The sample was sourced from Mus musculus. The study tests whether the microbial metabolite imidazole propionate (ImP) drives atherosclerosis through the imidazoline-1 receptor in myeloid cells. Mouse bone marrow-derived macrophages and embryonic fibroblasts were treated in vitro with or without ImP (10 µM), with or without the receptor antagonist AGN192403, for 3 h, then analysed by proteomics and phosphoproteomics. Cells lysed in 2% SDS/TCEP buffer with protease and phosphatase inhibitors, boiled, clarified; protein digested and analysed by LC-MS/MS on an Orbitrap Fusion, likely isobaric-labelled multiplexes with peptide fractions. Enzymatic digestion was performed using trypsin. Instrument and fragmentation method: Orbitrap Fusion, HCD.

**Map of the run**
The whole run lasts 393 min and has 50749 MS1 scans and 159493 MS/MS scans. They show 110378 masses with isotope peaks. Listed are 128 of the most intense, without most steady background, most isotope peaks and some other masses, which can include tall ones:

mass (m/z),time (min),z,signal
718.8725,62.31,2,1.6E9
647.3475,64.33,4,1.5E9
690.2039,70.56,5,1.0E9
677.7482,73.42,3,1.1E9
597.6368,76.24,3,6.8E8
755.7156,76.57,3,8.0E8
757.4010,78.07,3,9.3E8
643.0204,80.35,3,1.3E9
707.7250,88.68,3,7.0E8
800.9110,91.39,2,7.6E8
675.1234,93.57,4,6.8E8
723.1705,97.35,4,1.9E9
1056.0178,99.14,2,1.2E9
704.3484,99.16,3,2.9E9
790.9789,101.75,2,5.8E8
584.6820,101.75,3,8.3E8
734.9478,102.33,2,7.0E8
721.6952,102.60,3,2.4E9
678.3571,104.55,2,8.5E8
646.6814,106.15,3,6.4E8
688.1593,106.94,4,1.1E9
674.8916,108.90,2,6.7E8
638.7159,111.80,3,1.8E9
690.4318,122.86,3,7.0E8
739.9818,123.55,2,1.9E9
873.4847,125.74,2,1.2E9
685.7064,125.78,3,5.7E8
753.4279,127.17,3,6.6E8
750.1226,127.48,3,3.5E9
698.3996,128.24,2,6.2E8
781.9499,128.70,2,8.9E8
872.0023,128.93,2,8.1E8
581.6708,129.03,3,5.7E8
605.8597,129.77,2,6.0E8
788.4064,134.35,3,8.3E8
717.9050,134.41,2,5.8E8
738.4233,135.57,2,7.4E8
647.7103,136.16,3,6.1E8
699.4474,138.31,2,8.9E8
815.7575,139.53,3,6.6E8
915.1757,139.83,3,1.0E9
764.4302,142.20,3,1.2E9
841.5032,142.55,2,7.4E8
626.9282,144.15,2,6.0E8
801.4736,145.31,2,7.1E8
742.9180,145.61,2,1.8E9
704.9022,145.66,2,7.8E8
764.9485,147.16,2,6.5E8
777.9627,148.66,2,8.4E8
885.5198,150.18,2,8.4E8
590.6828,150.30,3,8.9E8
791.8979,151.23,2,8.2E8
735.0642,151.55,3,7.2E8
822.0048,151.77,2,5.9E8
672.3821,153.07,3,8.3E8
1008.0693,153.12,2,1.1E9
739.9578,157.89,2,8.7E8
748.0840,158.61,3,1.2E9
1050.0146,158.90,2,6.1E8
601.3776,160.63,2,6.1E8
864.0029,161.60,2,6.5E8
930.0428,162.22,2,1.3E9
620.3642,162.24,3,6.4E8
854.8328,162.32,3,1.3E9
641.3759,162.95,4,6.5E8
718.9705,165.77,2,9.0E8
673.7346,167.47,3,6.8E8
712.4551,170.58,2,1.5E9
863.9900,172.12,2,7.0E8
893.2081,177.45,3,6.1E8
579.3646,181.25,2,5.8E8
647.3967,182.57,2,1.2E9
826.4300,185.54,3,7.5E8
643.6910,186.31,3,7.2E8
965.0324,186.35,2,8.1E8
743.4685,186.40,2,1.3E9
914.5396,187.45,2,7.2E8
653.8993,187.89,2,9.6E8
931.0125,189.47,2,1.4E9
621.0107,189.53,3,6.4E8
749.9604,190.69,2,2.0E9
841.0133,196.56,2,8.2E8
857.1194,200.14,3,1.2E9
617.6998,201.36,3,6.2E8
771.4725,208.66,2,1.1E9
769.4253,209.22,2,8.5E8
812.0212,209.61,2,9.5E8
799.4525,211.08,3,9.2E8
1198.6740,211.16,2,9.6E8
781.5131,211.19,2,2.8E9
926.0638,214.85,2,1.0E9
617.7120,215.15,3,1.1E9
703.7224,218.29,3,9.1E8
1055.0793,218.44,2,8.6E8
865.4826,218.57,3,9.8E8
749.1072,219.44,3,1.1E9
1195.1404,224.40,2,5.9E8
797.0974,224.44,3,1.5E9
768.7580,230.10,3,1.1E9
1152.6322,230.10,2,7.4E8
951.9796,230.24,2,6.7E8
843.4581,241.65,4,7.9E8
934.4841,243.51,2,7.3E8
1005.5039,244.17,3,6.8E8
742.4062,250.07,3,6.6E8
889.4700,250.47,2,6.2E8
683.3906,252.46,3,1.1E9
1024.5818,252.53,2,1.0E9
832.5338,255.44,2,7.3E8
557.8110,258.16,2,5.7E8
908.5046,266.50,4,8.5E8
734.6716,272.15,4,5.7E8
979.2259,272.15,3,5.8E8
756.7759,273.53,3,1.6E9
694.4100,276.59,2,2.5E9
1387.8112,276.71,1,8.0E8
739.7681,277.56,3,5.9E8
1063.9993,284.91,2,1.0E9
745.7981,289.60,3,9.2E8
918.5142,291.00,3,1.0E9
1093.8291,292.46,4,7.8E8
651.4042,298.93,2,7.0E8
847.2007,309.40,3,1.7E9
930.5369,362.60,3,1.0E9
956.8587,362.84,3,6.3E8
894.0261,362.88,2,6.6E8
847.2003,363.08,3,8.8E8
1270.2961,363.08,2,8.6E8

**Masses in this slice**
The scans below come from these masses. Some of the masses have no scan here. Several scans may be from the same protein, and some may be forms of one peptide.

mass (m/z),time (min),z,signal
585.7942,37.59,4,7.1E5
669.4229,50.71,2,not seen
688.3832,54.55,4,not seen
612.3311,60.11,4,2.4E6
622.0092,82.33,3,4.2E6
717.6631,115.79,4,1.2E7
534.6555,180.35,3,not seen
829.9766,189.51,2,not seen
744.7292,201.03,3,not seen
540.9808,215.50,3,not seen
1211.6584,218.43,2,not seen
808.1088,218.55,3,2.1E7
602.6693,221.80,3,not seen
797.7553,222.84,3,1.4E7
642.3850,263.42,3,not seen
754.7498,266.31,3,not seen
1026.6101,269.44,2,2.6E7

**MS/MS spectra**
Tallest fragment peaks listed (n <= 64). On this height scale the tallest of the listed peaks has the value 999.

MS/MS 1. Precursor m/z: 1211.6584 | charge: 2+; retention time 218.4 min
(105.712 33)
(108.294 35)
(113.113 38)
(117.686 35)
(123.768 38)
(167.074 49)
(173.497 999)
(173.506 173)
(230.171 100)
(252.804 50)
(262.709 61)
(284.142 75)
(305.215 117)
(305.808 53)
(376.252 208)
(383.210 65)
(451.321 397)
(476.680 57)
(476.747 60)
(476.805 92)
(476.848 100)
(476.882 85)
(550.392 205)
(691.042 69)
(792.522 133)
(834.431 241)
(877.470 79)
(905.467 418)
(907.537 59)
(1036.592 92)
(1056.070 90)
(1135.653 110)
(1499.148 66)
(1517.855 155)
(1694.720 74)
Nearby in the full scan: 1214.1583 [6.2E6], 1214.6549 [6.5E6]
Candidate sequences:
#1 (tmtpro)-AGTGENAPWVVEDELVK(tmtpro) 0.99
Protein: Tyrosine-protein kinase BAZ1B (Baz1b, Q9Z277)
Peak labels: 284.142: internal PW; 305.215: cleaved tag; 376.252: b1; 383.210: internal PWV; 451.321: y1; 550.392: y2; 792.522: y4; 834.431: b6; 877.470: a7; 905.467: b7; 907.537: y5; 1036.592: y6; 1135.653: y7; 1517.855: y10

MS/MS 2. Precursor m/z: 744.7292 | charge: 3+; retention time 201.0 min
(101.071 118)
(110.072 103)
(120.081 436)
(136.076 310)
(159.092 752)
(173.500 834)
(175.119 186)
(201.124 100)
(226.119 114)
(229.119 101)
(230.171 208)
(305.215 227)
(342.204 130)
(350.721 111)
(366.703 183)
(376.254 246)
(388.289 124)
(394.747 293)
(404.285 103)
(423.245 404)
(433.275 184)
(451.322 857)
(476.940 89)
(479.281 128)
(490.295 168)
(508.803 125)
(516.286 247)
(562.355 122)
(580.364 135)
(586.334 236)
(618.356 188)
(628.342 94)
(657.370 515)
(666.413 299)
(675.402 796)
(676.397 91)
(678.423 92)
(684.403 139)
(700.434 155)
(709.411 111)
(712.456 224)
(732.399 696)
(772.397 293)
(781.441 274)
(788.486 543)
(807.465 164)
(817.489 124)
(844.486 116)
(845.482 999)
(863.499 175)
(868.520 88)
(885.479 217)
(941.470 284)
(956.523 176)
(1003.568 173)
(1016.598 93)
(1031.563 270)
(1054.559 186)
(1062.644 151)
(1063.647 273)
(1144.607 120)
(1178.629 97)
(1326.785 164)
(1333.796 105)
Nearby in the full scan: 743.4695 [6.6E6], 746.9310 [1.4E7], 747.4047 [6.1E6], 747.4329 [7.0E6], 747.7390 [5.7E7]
Candidate sequences:
#1 (tmtpro)-QGQNLWFLC(cam)DSQK(tmtpro) 0.99
Protein: Tyrosine-protein kinase BAZ1B (Baz1b, Q9Z277)
Peak labels: 101.071: immonium Q; 120.081: immonium F; 159.092: immonium W; 305.215: cleaved tag; 433.275: b1; 451.322: y1; 490.295: b2; 562.355: y2-NH3; 618.356: b3; 666.413: y3; 732.399: b4; 781.441: y4; 817.489: a5; 845.482: b5; 941.470: y5; 1003.568: a6; 1031.563: b6; 1054.559: y6; 1178.629: b7

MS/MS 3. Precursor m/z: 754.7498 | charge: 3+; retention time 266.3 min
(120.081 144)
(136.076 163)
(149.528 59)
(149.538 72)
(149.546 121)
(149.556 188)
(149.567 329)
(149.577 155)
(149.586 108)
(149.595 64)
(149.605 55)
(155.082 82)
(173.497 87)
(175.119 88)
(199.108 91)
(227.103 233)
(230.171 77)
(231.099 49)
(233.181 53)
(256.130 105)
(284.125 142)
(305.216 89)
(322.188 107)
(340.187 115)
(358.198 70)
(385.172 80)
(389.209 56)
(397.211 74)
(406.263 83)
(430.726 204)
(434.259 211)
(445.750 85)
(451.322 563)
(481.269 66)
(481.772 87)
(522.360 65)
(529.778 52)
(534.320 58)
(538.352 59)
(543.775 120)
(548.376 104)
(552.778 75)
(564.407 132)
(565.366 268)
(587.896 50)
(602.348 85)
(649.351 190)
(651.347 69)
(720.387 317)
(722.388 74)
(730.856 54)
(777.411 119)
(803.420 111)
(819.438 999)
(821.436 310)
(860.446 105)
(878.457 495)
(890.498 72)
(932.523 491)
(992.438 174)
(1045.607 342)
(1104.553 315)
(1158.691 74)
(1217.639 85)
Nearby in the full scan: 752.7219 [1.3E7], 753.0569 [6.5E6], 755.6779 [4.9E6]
Candidate sequences:
#1 (tmtpro)-TQDATGPELILPASIEFR 0.99
Protein: Afadin (Afdn, Q9QZQ1)
Peak labels: 120.081: immonium F; 155.082: internal GP; 175.119: y1; 199.108: internal PE-CO; 227.103: internal PE; 256.130: internal TGP; 284.125: internal GPE; 305.216: cleaved tag; 322.188: y2; 340.187: internal PEL; 385.172: internal TGPE; 397.211: internal GPEL; 406.263: b1; 534.320: b2; 649.351: b3; 651.347: y5; 720.387: b4; 722.388: y6; 803.420: b5-H2O; 819.438: y7; 821.436: b5; 860.446: b6-H2O; 878.457: b6; 932.523: y8; 1045.607: y9; 1104.553: b8; 1158.691: y10; 1217.639: b9

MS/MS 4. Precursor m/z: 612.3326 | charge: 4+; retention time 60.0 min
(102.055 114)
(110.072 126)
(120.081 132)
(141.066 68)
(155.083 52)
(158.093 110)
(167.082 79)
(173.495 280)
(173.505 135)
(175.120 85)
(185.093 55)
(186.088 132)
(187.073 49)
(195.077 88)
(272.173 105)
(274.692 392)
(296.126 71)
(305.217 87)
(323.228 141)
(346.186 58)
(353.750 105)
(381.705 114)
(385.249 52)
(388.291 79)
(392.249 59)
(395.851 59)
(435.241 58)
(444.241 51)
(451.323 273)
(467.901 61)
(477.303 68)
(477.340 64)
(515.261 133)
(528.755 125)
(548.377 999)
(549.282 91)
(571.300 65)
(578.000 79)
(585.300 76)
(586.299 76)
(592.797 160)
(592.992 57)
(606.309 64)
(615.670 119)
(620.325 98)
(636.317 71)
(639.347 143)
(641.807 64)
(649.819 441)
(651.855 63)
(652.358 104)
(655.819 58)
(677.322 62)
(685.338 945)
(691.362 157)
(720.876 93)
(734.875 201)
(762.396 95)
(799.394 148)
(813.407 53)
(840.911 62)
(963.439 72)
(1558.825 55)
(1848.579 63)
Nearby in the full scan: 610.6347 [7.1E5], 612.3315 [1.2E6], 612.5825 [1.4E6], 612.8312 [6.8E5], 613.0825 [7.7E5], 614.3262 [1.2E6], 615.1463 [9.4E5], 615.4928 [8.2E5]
Candidate sequences:
#1 NASVNAHHGPALEAVETTVPK(tmtpro) 0.90
Protein: Tyrosine-protein kinase BAZ1B (Baz1b, Q9Z277)
Peak labels: 102.055: immonium E; 110.072: immonium H; 155.083: internal GP; 158.093: a2; 186.088: b2; 274.692: y2++; 305.217: cleaved tag; 451.323: y1; 528.755: b11++; 548.377: y2; 585.300: b12++; 649.819: b13++; 685.338: b14++; 734.875: b15++; 799.394: b16++; 840.911: b17-H2O++

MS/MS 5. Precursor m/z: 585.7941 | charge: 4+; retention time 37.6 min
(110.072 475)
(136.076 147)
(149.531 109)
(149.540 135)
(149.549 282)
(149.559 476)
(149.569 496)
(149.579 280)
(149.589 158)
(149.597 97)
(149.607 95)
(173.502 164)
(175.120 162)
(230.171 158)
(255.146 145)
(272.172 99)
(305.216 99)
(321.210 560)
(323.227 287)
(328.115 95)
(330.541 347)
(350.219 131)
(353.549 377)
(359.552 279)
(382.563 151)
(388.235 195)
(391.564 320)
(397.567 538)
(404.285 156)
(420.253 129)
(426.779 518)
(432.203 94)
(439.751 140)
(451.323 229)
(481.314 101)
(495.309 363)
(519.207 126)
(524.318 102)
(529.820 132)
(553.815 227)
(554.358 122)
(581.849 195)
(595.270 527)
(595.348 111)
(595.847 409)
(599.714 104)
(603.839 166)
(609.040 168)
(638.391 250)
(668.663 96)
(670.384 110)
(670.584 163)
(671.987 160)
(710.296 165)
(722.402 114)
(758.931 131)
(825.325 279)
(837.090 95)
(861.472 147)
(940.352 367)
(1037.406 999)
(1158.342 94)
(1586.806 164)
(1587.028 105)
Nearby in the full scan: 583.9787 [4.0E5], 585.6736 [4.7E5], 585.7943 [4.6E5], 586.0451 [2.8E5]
Candidate sequences:
#1 (tmtpro)-K(tmtpro)DHSNLPDDDYC(cam)PR 0.99
Protein: Tyrosine-protein kinase BAZ1B (Baz1b, Q9Z277)
Peak labels: 110.072: immonium H; 136.076: immonium Y; 175.120: y1; 255.146: y2-NH3; 272.172: y2; 305.216: cleaved tag; 328.115: internal PDD; 330.541: b3+++; 359.552: b4+++; 397.567: b5+++; 426.779: b2++; 432.203: y3; 495.309: b3++; 519.207: y8++; 529.820: b4-H2O++; 595.270: y4; 595.847: b5++; 710.296: y5; 825.325: y6; 940.352: y7; 1037.406: y8

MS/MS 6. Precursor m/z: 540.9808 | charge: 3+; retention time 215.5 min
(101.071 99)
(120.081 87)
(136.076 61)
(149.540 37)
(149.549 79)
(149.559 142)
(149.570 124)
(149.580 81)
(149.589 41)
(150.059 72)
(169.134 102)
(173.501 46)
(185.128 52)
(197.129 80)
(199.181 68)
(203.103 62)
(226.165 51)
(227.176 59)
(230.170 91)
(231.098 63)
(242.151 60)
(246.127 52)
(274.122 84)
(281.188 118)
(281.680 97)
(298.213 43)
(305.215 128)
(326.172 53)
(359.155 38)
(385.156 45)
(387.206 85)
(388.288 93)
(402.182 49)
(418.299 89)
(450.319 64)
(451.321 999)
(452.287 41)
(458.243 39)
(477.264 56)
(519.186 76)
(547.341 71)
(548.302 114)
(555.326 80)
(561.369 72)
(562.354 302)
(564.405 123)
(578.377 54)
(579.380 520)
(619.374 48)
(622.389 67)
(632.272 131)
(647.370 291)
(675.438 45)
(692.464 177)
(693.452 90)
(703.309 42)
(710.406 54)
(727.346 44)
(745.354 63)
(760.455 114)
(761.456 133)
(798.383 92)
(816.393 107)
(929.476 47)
Candidate sequences:
#1 TEQC(cam)LLALLQK(tmtpro) 0.99
Protein: Tyrosine-protein kinase BAZ1B (Baz1b, Q9Z277)
Peak labels: 101.071: immonium Q; 185.128: internal LA; 199.181: internal LL-CO; 203.103: a2; 226.165: y1++; 227.176: internal LL; 231.098: b2; 242.151: internal LQ; 246.127: internal C(cam)L-CO; 274.122: internal C(cam)L; 281.680: y2-NH3++; 298.213: internal LLA; 305.215: cleaved tag; 359.155: b3; 387.206: internal C(cam)LL; 402.182: internal QC(cam)L; 451.321: y1; 458.243: internal C(cam)LLA; 519.186: b4; 561.369: y2-H2O; 562.354: y2-NH3; 579.380: y2; 632.272: b5; 675.438: y3-NH3; 692.464: y3; 727.346: b6-H2O; 745.354: b6; 798.383: b7-H2O; 816.393: b7; 929.476: b8

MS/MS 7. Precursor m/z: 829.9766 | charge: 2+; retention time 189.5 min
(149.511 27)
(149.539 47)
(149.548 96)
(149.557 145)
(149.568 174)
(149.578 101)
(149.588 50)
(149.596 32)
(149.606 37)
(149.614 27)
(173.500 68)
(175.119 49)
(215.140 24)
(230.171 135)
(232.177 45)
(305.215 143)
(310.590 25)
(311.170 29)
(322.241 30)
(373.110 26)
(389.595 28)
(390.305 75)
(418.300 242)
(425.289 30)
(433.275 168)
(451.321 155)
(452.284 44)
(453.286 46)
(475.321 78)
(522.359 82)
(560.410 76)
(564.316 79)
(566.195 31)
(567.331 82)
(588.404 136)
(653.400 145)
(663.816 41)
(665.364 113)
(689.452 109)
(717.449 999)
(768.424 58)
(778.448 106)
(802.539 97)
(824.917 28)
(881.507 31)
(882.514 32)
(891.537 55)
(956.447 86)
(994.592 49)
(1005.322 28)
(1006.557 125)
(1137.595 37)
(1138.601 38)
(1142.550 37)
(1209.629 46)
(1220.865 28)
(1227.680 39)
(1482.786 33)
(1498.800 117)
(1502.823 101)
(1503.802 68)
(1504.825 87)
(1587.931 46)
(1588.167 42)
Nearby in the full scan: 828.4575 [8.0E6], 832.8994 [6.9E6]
Candidate sequences:
#1 (tmtpro)-QMTLLDMAK(tmtpro) 0.99
Protein: Tyrosine-protein kinase BAZ1B (Baz1b, Q9Z277)
Peak labels: 305.215: cleaved tag; 433.275: b1; 451.321: y1; 522.359: y2; 564.316: b2; 653.400: y3; 665.364: b3; 768.424: y4; 778.448: b4; 881.507: y5; 882.514: y5 iso1; 891.537: b5; 994.592: y6; 1006.557: b6; 1137.595: b7; 1138.601: b7 iso1

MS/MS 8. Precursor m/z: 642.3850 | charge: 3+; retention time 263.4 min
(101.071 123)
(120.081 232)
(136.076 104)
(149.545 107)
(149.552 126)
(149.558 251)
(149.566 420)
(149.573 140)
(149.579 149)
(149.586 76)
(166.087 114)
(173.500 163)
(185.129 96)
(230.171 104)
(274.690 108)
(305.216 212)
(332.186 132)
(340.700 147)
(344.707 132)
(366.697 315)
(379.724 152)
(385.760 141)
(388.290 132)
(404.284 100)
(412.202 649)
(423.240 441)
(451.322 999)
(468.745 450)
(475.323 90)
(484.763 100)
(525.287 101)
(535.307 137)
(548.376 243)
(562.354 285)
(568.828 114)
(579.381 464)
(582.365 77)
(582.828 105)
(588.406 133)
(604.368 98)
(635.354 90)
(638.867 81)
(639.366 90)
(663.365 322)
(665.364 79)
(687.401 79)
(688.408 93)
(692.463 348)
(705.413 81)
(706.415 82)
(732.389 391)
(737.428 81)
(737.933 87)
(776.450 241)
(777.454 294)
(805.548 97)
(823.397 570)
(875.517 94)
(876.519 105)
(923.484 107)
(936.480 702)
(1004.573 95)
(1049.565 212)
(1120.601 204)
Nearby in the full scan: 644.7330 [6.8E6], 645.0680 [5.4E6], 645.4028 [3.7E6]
Relative to scan 6, the neutral mass is about 304.21 Da heavier. The peaks in common include that scan's y1, y2 and y3. Moved by the same mass: scan 6's b2 to 535.307, b3 to 663.365, b4 to 823.397, b5 to 936.480, b6 to 1049.565.
Candidate sequences:
#1 (tmtpro)-TEQC(cam)LLALLQK(tmtpro) 0.99
Protein: Tyrosine-protein kinase BAZ1B (Baz1b, Q9Z277)
Peak labels: 101.071: immonium Q; 305.216: cleaved tag; 451.322: y1; 535.307: b2; 562.354: y2-NH3; 579.381: y2; 663.365: b3; 692.463: y3; 805.548: y4; 823.397: b4; 936.480: b5; 1049.565: b6; 1120.601: b7

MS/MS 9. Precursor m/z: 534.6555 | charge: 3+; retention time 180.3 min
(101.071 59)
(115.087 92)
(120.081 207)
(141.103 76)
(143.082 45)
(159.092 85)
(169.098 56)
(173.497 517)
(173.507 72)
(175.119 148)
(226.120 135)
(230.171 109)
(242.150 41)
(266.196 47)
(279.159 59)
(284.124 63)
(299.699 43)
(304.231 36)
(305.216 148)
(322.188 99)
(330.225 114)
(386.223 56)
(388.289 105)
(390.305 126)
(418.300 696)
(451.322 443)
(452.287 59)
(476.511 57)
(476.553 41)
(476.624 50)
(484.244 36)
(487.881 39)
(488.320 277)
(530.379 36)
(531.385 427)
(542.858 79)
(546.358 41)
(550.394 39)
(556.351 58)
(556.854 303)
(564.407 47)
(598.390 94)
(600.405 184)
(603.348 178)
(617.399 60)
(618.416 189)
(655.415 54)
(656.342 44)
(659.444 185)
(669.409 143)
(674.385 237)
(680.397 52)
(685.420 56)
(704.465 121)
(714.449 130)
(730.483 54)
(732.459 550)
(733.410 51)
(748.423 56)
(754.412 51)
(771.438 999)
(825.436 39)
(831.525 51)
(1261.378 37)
Candidate sequences:
#1 (tmtpro)-IISNVPADSLIR 0.99
Protein: Tyrosine-protein kinase BAZ1B (Baz1b, Q9Z277)
Peak labels: 141.103: internal PA-CO; 169.098: internal PA; 175.119: y1; 284.124: internal PAD; 305.216: cleaved tag; 386.223: y7++; 390.305: a1; 418.300: b1; 484.244: internal PADSL; 488.320: y4; 531.385: b2; 600.405: b3-H2O; 603.348: y5; 618.416: b3; 674.385: y6; 704.465: a4; 714.449: b4-H2O; 732.459: b4; 754.412: y7-NH3; 771.438: y7; 831.525: b5

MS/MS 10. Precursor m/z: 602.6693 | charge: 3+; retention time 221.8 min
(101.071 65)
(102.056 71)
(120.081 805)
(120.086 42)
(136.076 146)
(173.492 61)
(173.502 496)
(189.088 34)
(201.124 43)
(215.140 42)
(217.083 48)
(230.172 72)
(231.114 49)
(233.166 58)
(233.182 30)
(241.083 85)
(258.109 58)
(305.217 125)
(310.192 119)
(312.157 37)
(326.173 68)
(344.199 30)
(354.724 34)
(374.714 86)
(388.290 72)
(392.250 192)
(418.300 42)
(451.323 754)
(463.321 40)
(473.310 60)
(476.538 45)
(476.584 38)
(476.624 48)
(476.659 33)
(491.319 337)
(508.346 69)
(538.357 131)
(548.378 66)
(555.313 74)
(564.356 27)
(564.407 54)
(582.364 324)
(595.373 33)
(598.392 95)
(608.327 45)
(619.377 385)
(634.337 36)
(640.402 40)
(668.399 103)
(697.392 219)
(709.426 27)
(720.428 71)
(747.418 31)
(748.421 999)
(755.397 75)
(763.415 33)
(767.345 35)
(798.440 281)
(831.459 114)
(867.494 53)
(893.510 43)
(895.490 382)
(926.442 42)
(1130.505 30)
Candidate sequences:
#1 (tmtpro)-SVQEFLTDMK(tmtpro) 0.99
Protein: Tyrosine-protein kinase BAZ1B (Baz1b, Q9Z277)
Peak labels: 101.071: immonium Q; 102.056: immonium E; 120.081: immonium F; 189.088: internal TD-CO; 215.140: internal LT; 217.083: internal TD; 258.109: internal QE; 305.217: cleaved tag; 392.250: b1; 451.323: y1; 463.321: a2; 473.310: b2-H2O; 491.319: b2; 564.356: y2-H2O; 582.364: y2; 619.377: b3; 697.392: y3; 720.428: a4; 748.421: b4; 798.440: y4; 867.494: a5; 893.510: y5-H2O; 895.490: b5

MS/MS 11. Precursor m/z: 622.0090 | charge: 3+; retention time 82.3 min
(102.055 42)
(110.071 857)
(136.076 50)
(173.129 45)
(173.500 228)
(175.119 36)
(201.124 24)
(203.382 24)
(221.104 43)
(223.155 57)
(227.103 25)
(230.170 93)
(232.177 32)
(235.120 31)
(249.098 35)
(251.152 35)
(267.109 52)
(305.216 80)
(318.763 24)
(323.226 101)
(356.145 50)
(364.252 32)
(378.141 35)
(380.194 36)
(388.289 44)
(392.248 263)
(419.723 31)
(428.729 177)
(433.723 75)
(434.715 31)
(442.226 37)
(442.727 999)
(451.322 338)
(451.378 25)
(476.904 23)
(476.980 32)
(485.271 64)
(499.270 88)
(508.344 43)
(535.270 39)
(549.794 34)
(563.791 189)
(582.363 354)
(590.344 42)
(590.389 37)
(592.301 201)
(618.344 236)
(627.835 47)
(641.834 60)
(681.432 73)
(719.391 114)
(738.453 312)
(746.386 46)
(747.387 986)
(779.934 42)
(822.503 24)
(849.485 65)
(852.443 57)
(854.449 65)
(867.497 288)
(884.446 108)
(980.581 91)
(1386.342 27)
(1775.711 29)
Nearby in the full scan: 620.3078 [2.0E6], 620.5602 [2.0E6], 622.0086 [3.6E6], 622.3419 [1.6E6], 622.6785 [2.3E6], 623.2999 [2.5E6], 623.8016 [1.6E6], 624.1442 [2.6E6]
Candidate sequences:
#1 (tmtpro)-SPEEHLEGVMK(tmtpro) 0.99
Protein: Tyrosine-protein kinase BAZ1B (Baz1b, Q9Z277)
Peak labels: 102.055: immonium E; 110.071: immonium H; 223.155: internal HL-CO; 227.103: internal PE; 249.098: internal EH-H2O; 251.152: internal HL; 267.109: internal EH; 305.216: cleaved tag; 356.145: internal PEE; 364.252: a1; 380.194: internal EHL; 392.248: b1; 433.723: b5-H2O++; 442.727: b5++; 451.322: y1; 499.270: b6++; 563.791: b7++; 582.363: y2; 590.344: a3; 592.301: b8++; 618.344: b3; 641.834: b9++; 681.432: y3; 719.391: a4; 738.453: y4; 747.387: b4; 849.485: y5-H2O; 867.497: y5; 884.446: b5; 980.581: y6

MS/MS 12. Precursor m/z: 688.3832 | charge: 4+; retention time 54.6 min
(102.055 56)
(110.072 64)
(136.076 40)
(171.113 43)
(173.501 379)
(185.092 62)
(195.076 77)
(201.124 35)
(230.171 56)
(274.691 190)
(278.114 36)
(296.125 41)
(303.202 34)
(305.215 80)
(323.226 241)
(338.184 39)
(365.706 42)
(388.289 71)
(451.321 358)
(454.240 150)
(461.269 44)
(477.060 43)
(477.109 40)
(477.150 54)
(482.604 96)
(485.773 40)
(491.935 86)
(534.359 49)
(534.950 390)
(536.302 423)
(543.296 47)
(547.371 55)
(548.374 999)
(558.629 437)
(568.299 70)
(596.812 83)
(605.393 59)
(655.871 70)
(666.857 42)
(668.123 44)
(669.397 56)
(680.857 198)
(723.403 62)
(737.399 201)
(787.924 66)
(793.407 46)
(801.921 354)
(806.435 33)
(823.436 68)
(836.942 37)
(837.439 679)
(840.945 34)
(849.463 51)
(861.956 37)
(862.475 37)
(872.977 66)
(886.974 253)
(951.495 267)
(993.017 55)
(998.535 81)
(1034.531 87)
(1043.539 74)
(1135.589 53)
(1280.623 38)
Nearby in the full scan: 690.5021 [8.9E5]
Relative to scan 4, this peptide measures about 304.20 Da heavier. The peaks in common include scan 4's y1, y2 and y2++. Moved by the same mass, divided by the ion's charge: that scan's b11++ to 680.857, b12++ to 737.399, b13++ to 801.921, b14++ to 837.439, b15++ to 886.974.
Candidate sequences:
#1 (tmtpro)-NASVNAHHGPALEAVETTVPK(tmtpro) 0.99
Protein: Tyrosine-protein kinase BAZ1B (Baz1b, Q9Z277)
Peak labels: 102.055: immonium E; 110.072: immonium H; 171.113: internal AV; 201.124: internal TV; 274.691: y2++; 305.215: cleaved tag; 451.321: y1; 454.240: b11+++; 491.935: b12+++; 534.950: b13+++; 548.374: y2; 558.629: b14+++; 568.299: b8++; 596.812: b9++; 680.857: b11++; 737.399: b12++; 793.407: b13-NH3++; 801.921: b13++; 837.439: b14++; 886.974: b15++; 951.495: b16++; 993.017: b17-H2O++; 998.535: b7; 1043.539: b18-H2O++; 1135.589: b8

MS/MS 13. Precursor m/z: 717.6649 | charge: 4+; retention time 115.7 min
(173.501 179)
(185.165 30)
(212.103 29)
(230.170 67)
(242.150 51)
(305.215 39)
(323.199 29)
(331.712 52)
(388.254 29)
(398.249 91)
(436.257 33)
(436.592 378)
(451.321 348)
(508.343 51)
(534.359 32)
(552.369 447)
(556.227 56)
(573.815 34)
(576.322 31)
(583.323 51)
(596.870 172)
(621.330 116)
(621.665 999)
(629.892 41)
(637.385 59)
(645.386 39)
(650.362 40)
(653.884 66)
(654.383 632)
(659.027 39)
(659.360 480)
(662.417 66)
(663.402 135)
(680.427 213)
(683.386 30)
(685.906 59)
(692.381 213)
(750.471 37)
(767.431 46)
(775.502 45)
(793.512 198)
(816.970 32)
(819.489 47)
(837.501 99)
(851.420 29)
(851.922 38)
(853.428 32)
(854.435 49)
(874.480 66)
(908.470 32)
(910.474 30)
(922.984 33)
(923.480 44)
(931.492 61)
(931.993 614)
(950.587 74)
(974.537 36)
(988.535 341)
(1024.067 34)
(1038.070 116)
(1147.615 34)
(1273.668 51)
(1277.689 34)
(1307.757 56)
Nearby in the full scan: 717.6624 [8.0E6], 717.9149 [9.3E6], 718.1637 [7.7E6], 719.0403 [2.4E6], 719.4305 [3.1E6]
Candidate sequences:
#1 (tmtpro)-SRPK(tmtpro)DDPEVDDLVLQTK(tmtpro) 0.99
Protein: Tyrosine-protein kinase BAZ1B (Baz1b, Q9Z277)
Peak labels: 242.150: internal LQ; 305.215: cleaved tag; 331.712: y3-H2O++; 388.254: y4-H2O++; 398.249: b5+++; 436.592: b6+++; 451.321: y1; 534.359: y2-H2O; 552.369: y2; 556.227: internal PEVDD; 583.323: b10+++; 596.870: b5++; 621.665: b11+++; 645.386: internal PK(tmtpro)D; 654.383: b6++; 659.360: b12+++; 662.417: y3-H2O; 663.402: y3-NH3; 680.427: y3; 692.381: b13+++; 767.431: b8++; 775.502: y4-H2O; 793.512: y4; 816.970: b9++; 874.480: b10++; 922.984: b11-H2O++; 923.480: b11-NH3++; 931.993: b11++; 988.535: b12++; 1038.070: b13++; 1307.757: b6

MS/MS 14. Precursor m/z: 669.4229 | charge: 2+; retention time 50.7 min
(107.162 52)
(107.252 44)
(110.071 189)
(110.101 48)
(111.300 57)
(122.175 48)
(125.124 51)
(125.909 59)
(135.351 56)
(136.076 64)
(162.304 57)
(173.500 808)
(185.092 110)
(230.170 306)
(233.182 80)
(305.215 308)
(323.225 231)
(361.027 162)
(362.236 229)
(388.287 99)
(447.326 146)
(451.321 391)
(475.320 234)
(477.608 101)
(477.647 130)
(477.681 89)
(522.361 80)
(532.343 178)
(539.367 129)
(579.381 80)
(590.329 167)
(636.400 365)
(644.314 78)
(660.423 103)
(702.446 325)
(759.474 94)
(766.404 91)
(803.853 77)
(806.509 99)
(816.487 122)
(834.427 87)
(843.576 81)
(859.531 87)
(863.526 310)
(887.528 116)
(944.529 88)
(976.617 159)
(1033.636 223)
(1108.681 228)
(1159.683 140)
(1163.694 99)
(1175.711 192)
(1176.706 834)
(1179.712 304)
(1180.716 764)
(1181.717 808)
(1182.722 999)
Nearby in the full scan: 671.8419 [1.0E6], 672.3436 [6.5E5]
Candidate sequences:
#1 (tmtpro)-GILNGQK(tmtpro) 0.95
Protein: Tyrosine-protein kinase BAZ1B (Baz1b, Q9Z277)
Peak labels: 305.215: cleaved tag; 362.236: b1; 447.326: a2; 451.321: y1; 475.320: b2; 579.381: y2; 636.400: y3; 660.423: p-H2O++; 702.446: b4; 759.474: b5; 859.531: a6; 863.526: y5; 887.528: b6; 976.617: y6

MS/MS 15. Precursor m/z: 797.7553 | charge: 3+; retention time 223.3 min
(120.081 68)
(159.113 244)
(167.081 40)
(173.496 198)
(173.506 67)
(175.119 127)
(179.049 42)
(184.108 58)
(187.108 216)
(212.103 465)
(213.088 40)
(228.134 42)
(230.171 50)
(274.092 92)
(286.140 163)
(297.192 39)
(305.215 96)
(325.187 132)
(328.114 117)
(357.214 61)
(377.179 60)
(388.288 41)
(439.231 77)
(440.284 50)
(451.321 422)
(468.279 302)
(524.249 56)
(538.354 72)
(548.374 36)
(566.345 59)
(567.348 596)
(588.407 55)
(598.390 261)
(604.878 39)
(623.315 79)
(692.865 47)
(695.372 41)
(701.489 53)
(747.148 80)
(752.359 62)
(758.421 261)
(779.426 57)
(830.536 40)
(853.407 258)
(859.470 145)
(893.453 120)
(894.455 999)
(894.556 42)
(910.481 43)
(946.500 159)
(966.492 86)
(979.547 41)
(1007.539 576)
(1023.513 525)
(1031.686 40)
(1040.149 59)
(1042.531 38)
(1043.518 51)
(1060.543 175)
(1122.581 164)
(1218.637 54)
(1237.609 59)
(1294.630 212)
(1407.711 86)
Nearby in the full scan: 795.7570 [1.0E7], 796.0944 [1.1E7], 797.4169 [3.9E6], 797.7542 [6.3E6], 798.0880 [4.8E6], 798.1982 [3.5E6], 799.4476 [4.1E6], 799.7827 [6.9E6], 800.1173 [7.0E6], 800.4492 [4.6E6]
Candidate sequences:
#1 (tmtpro)-YVPDDIPNINSTC(cam)FK(tmtpro) 0.99
Protein: Afadin (Afdn, Q9QZQ1)
Peak labels: 120.081: immonium F; 184.108: internal PN-CO; 212.103: internal PN; 213.088: internal PD; 228.134: internal NI; 305.215: cleaved tag; 325.187: internal IPN; 328.114: internal PDD; 439.231: internal PNIN; 440.284: a1; 451.321: y1; 468.279: b1; 567.348: b2; 598.390: y2; 692.865: y9++; 758.421: y3; 779.426: b4; 859.470: y4; 894.455: b5; 946.500: y5; 979.547: a6; 1007.539: b6; 1042.531: y6-H2O; 1043.518: y6-NH3; 1060.543: y6; 1218.637: b8

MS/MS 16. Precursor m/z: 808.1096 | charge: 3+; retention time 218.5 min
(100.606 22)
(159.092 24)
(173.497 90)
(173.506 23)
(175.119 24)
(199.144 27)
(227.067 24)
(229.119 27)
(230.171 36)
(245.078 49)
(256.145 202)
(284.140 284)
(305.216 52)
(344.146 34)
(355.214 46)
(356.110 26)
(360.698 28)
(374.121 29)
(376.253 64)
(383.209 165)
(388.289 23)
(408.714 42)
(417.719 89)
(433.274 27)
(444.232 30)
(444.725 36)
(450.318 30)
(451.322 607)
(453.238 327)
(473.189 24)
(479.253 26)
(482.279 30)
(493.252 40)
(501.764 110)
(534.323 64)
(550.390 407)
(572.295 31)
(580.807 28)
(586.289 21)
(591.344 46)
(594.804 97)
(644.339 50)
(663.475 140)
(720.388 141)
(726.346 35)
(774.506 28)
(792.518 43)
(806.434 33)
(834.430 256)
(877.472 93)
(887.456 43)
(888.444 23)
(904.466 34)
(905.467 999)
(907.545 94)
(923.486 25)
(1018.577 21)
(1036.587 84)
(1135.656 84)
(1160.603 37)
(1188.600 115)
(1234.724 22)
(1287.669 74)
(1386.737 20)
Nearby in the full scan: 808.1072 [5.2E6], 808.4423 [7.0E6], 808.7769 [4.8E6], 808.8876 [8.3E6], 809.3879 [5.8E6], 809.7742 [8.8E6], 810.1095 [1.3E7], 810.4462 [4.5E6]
The same neutral mass as scan 1, at another charge and at about the same time. The peaks in common include that scan's b6, b7, y1, y2, y4, y5, y6 and y7.
Candidate sequences:
#1 (tmtpro)-AGTGENAPWVVEDELVK(tmtpro) 0.99
Protein: Tyrosine-protein kinase BAZ1B (Baz1b, Q9Z277)
Peak labels: 159.092: immonium W; 199.144: internal VV; 227.067: internal ED-H2O; 229.119: internal VE; 245.078: internal ED; 256.145: internal PW-CO; 284.140: internal PW; 305.216: cleaved tag; 344.146: internal VED; 356.110: internal EDE-H2O; 374.121: internal EDE; 376.253: b1; 383.209: internal PWV; 433.274: b2; 451.322: y1; 473.189: internal VEDE; 482.279: internal PWVV; 534.323: b3; 550.390: y2; 591.344: b4; 663.475: y3; 720.388: b5; 726.346: internal PWVVED; 774.506: y4-H2O; 792.518: y4; 806.434: a6; 834.430: b6; 877.472: a7; 887.456: b7-H2O; 888.444: b7-NH3; 905.467: b7; 907.545: y5; 1018.577: y6-H2O; 1036.587: y6; 1135.656: y7; 1160.603: a9; 1188.600: b9; 1234.724: y8; 1287.669: b10; 1386.737: b11

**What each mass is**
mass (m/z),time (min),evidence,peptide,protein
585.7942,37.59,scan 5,(tmtpro)-K(tmtpro)DHSNLPDDDYC(cam)PR,Baz1b
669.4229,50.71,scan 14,(tmtpro)-GILNGQK(tmtpro),Baz1b
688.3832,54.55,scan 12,(tmtpro)-NASVNAHHGPALEAVETTVPK(tmtpro),Baz1b
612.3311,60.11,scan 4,NASVNAHHGPALEAVETTVPK(tmtpro),Baz1b
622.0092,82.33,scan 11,(tmtpro)-SPEEHLEGVMK(tmtpro),Baz1b
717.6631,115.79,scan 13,(tmtpro)-SRPK(tmtpro)DDPEVDDLVLQTK(tmtpro),Baz1b
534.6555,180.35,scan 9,(tmtpro)-IISNVPADSLIR,Baz1b
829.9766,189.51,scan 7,(tmtpro)-QMTLLDMAK(tmtpro),Baz1b
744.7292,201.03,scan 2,(tmtpro)-QGQNLWFLC(cam)DSQK(tmtpro),Baz1b
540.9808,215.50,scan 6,TEQC(cam)LLALLQK(tmtpro),Baz1b
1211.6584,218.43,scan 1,(tmtpro)-AGTGENAPWVVEDELVK(tmtpro),Baz1b
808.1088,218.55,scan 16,(tmtpro)-AGTGENAPWVVEDELVK(tmtpro),Baz1b
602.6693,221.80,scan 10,(tmtpro)-SVQEFLTDMK(tmtpro),Baz1b
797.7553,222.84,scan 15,(tmtpro)-YVPDDIPNINSTC(cam)FK(tmtpro),Afdn
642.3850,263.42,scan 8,(tmtpro)-TEQC(cam)LLALLQK(tmtpro),Baz1b
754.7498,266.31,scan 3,(tmtpro)-TQDATGPELILPASIEFR,Afdn
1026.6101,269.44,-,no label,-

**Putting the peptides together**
- Scans 1, 2, 4, 5, 6, 7, 8, 9, 10, 11, 12, 13, 14 and 16: 11 peptides of Tyrosine-protein kinase BAZ1B (Baz1b, Q9Z277). These scans cover residues 232-243, 264-280, 361-371, 411-417, 438-446, 943-956, 965-998, 1315-1331, 1396-1405 and 1428-1438 of its 1479 residues.
- Scans 3 and 15: 2 peptides of Afadin (Afdn, Q9QZQ1). These scans cover residues 591-608 and 858-872 of its 1820 residues.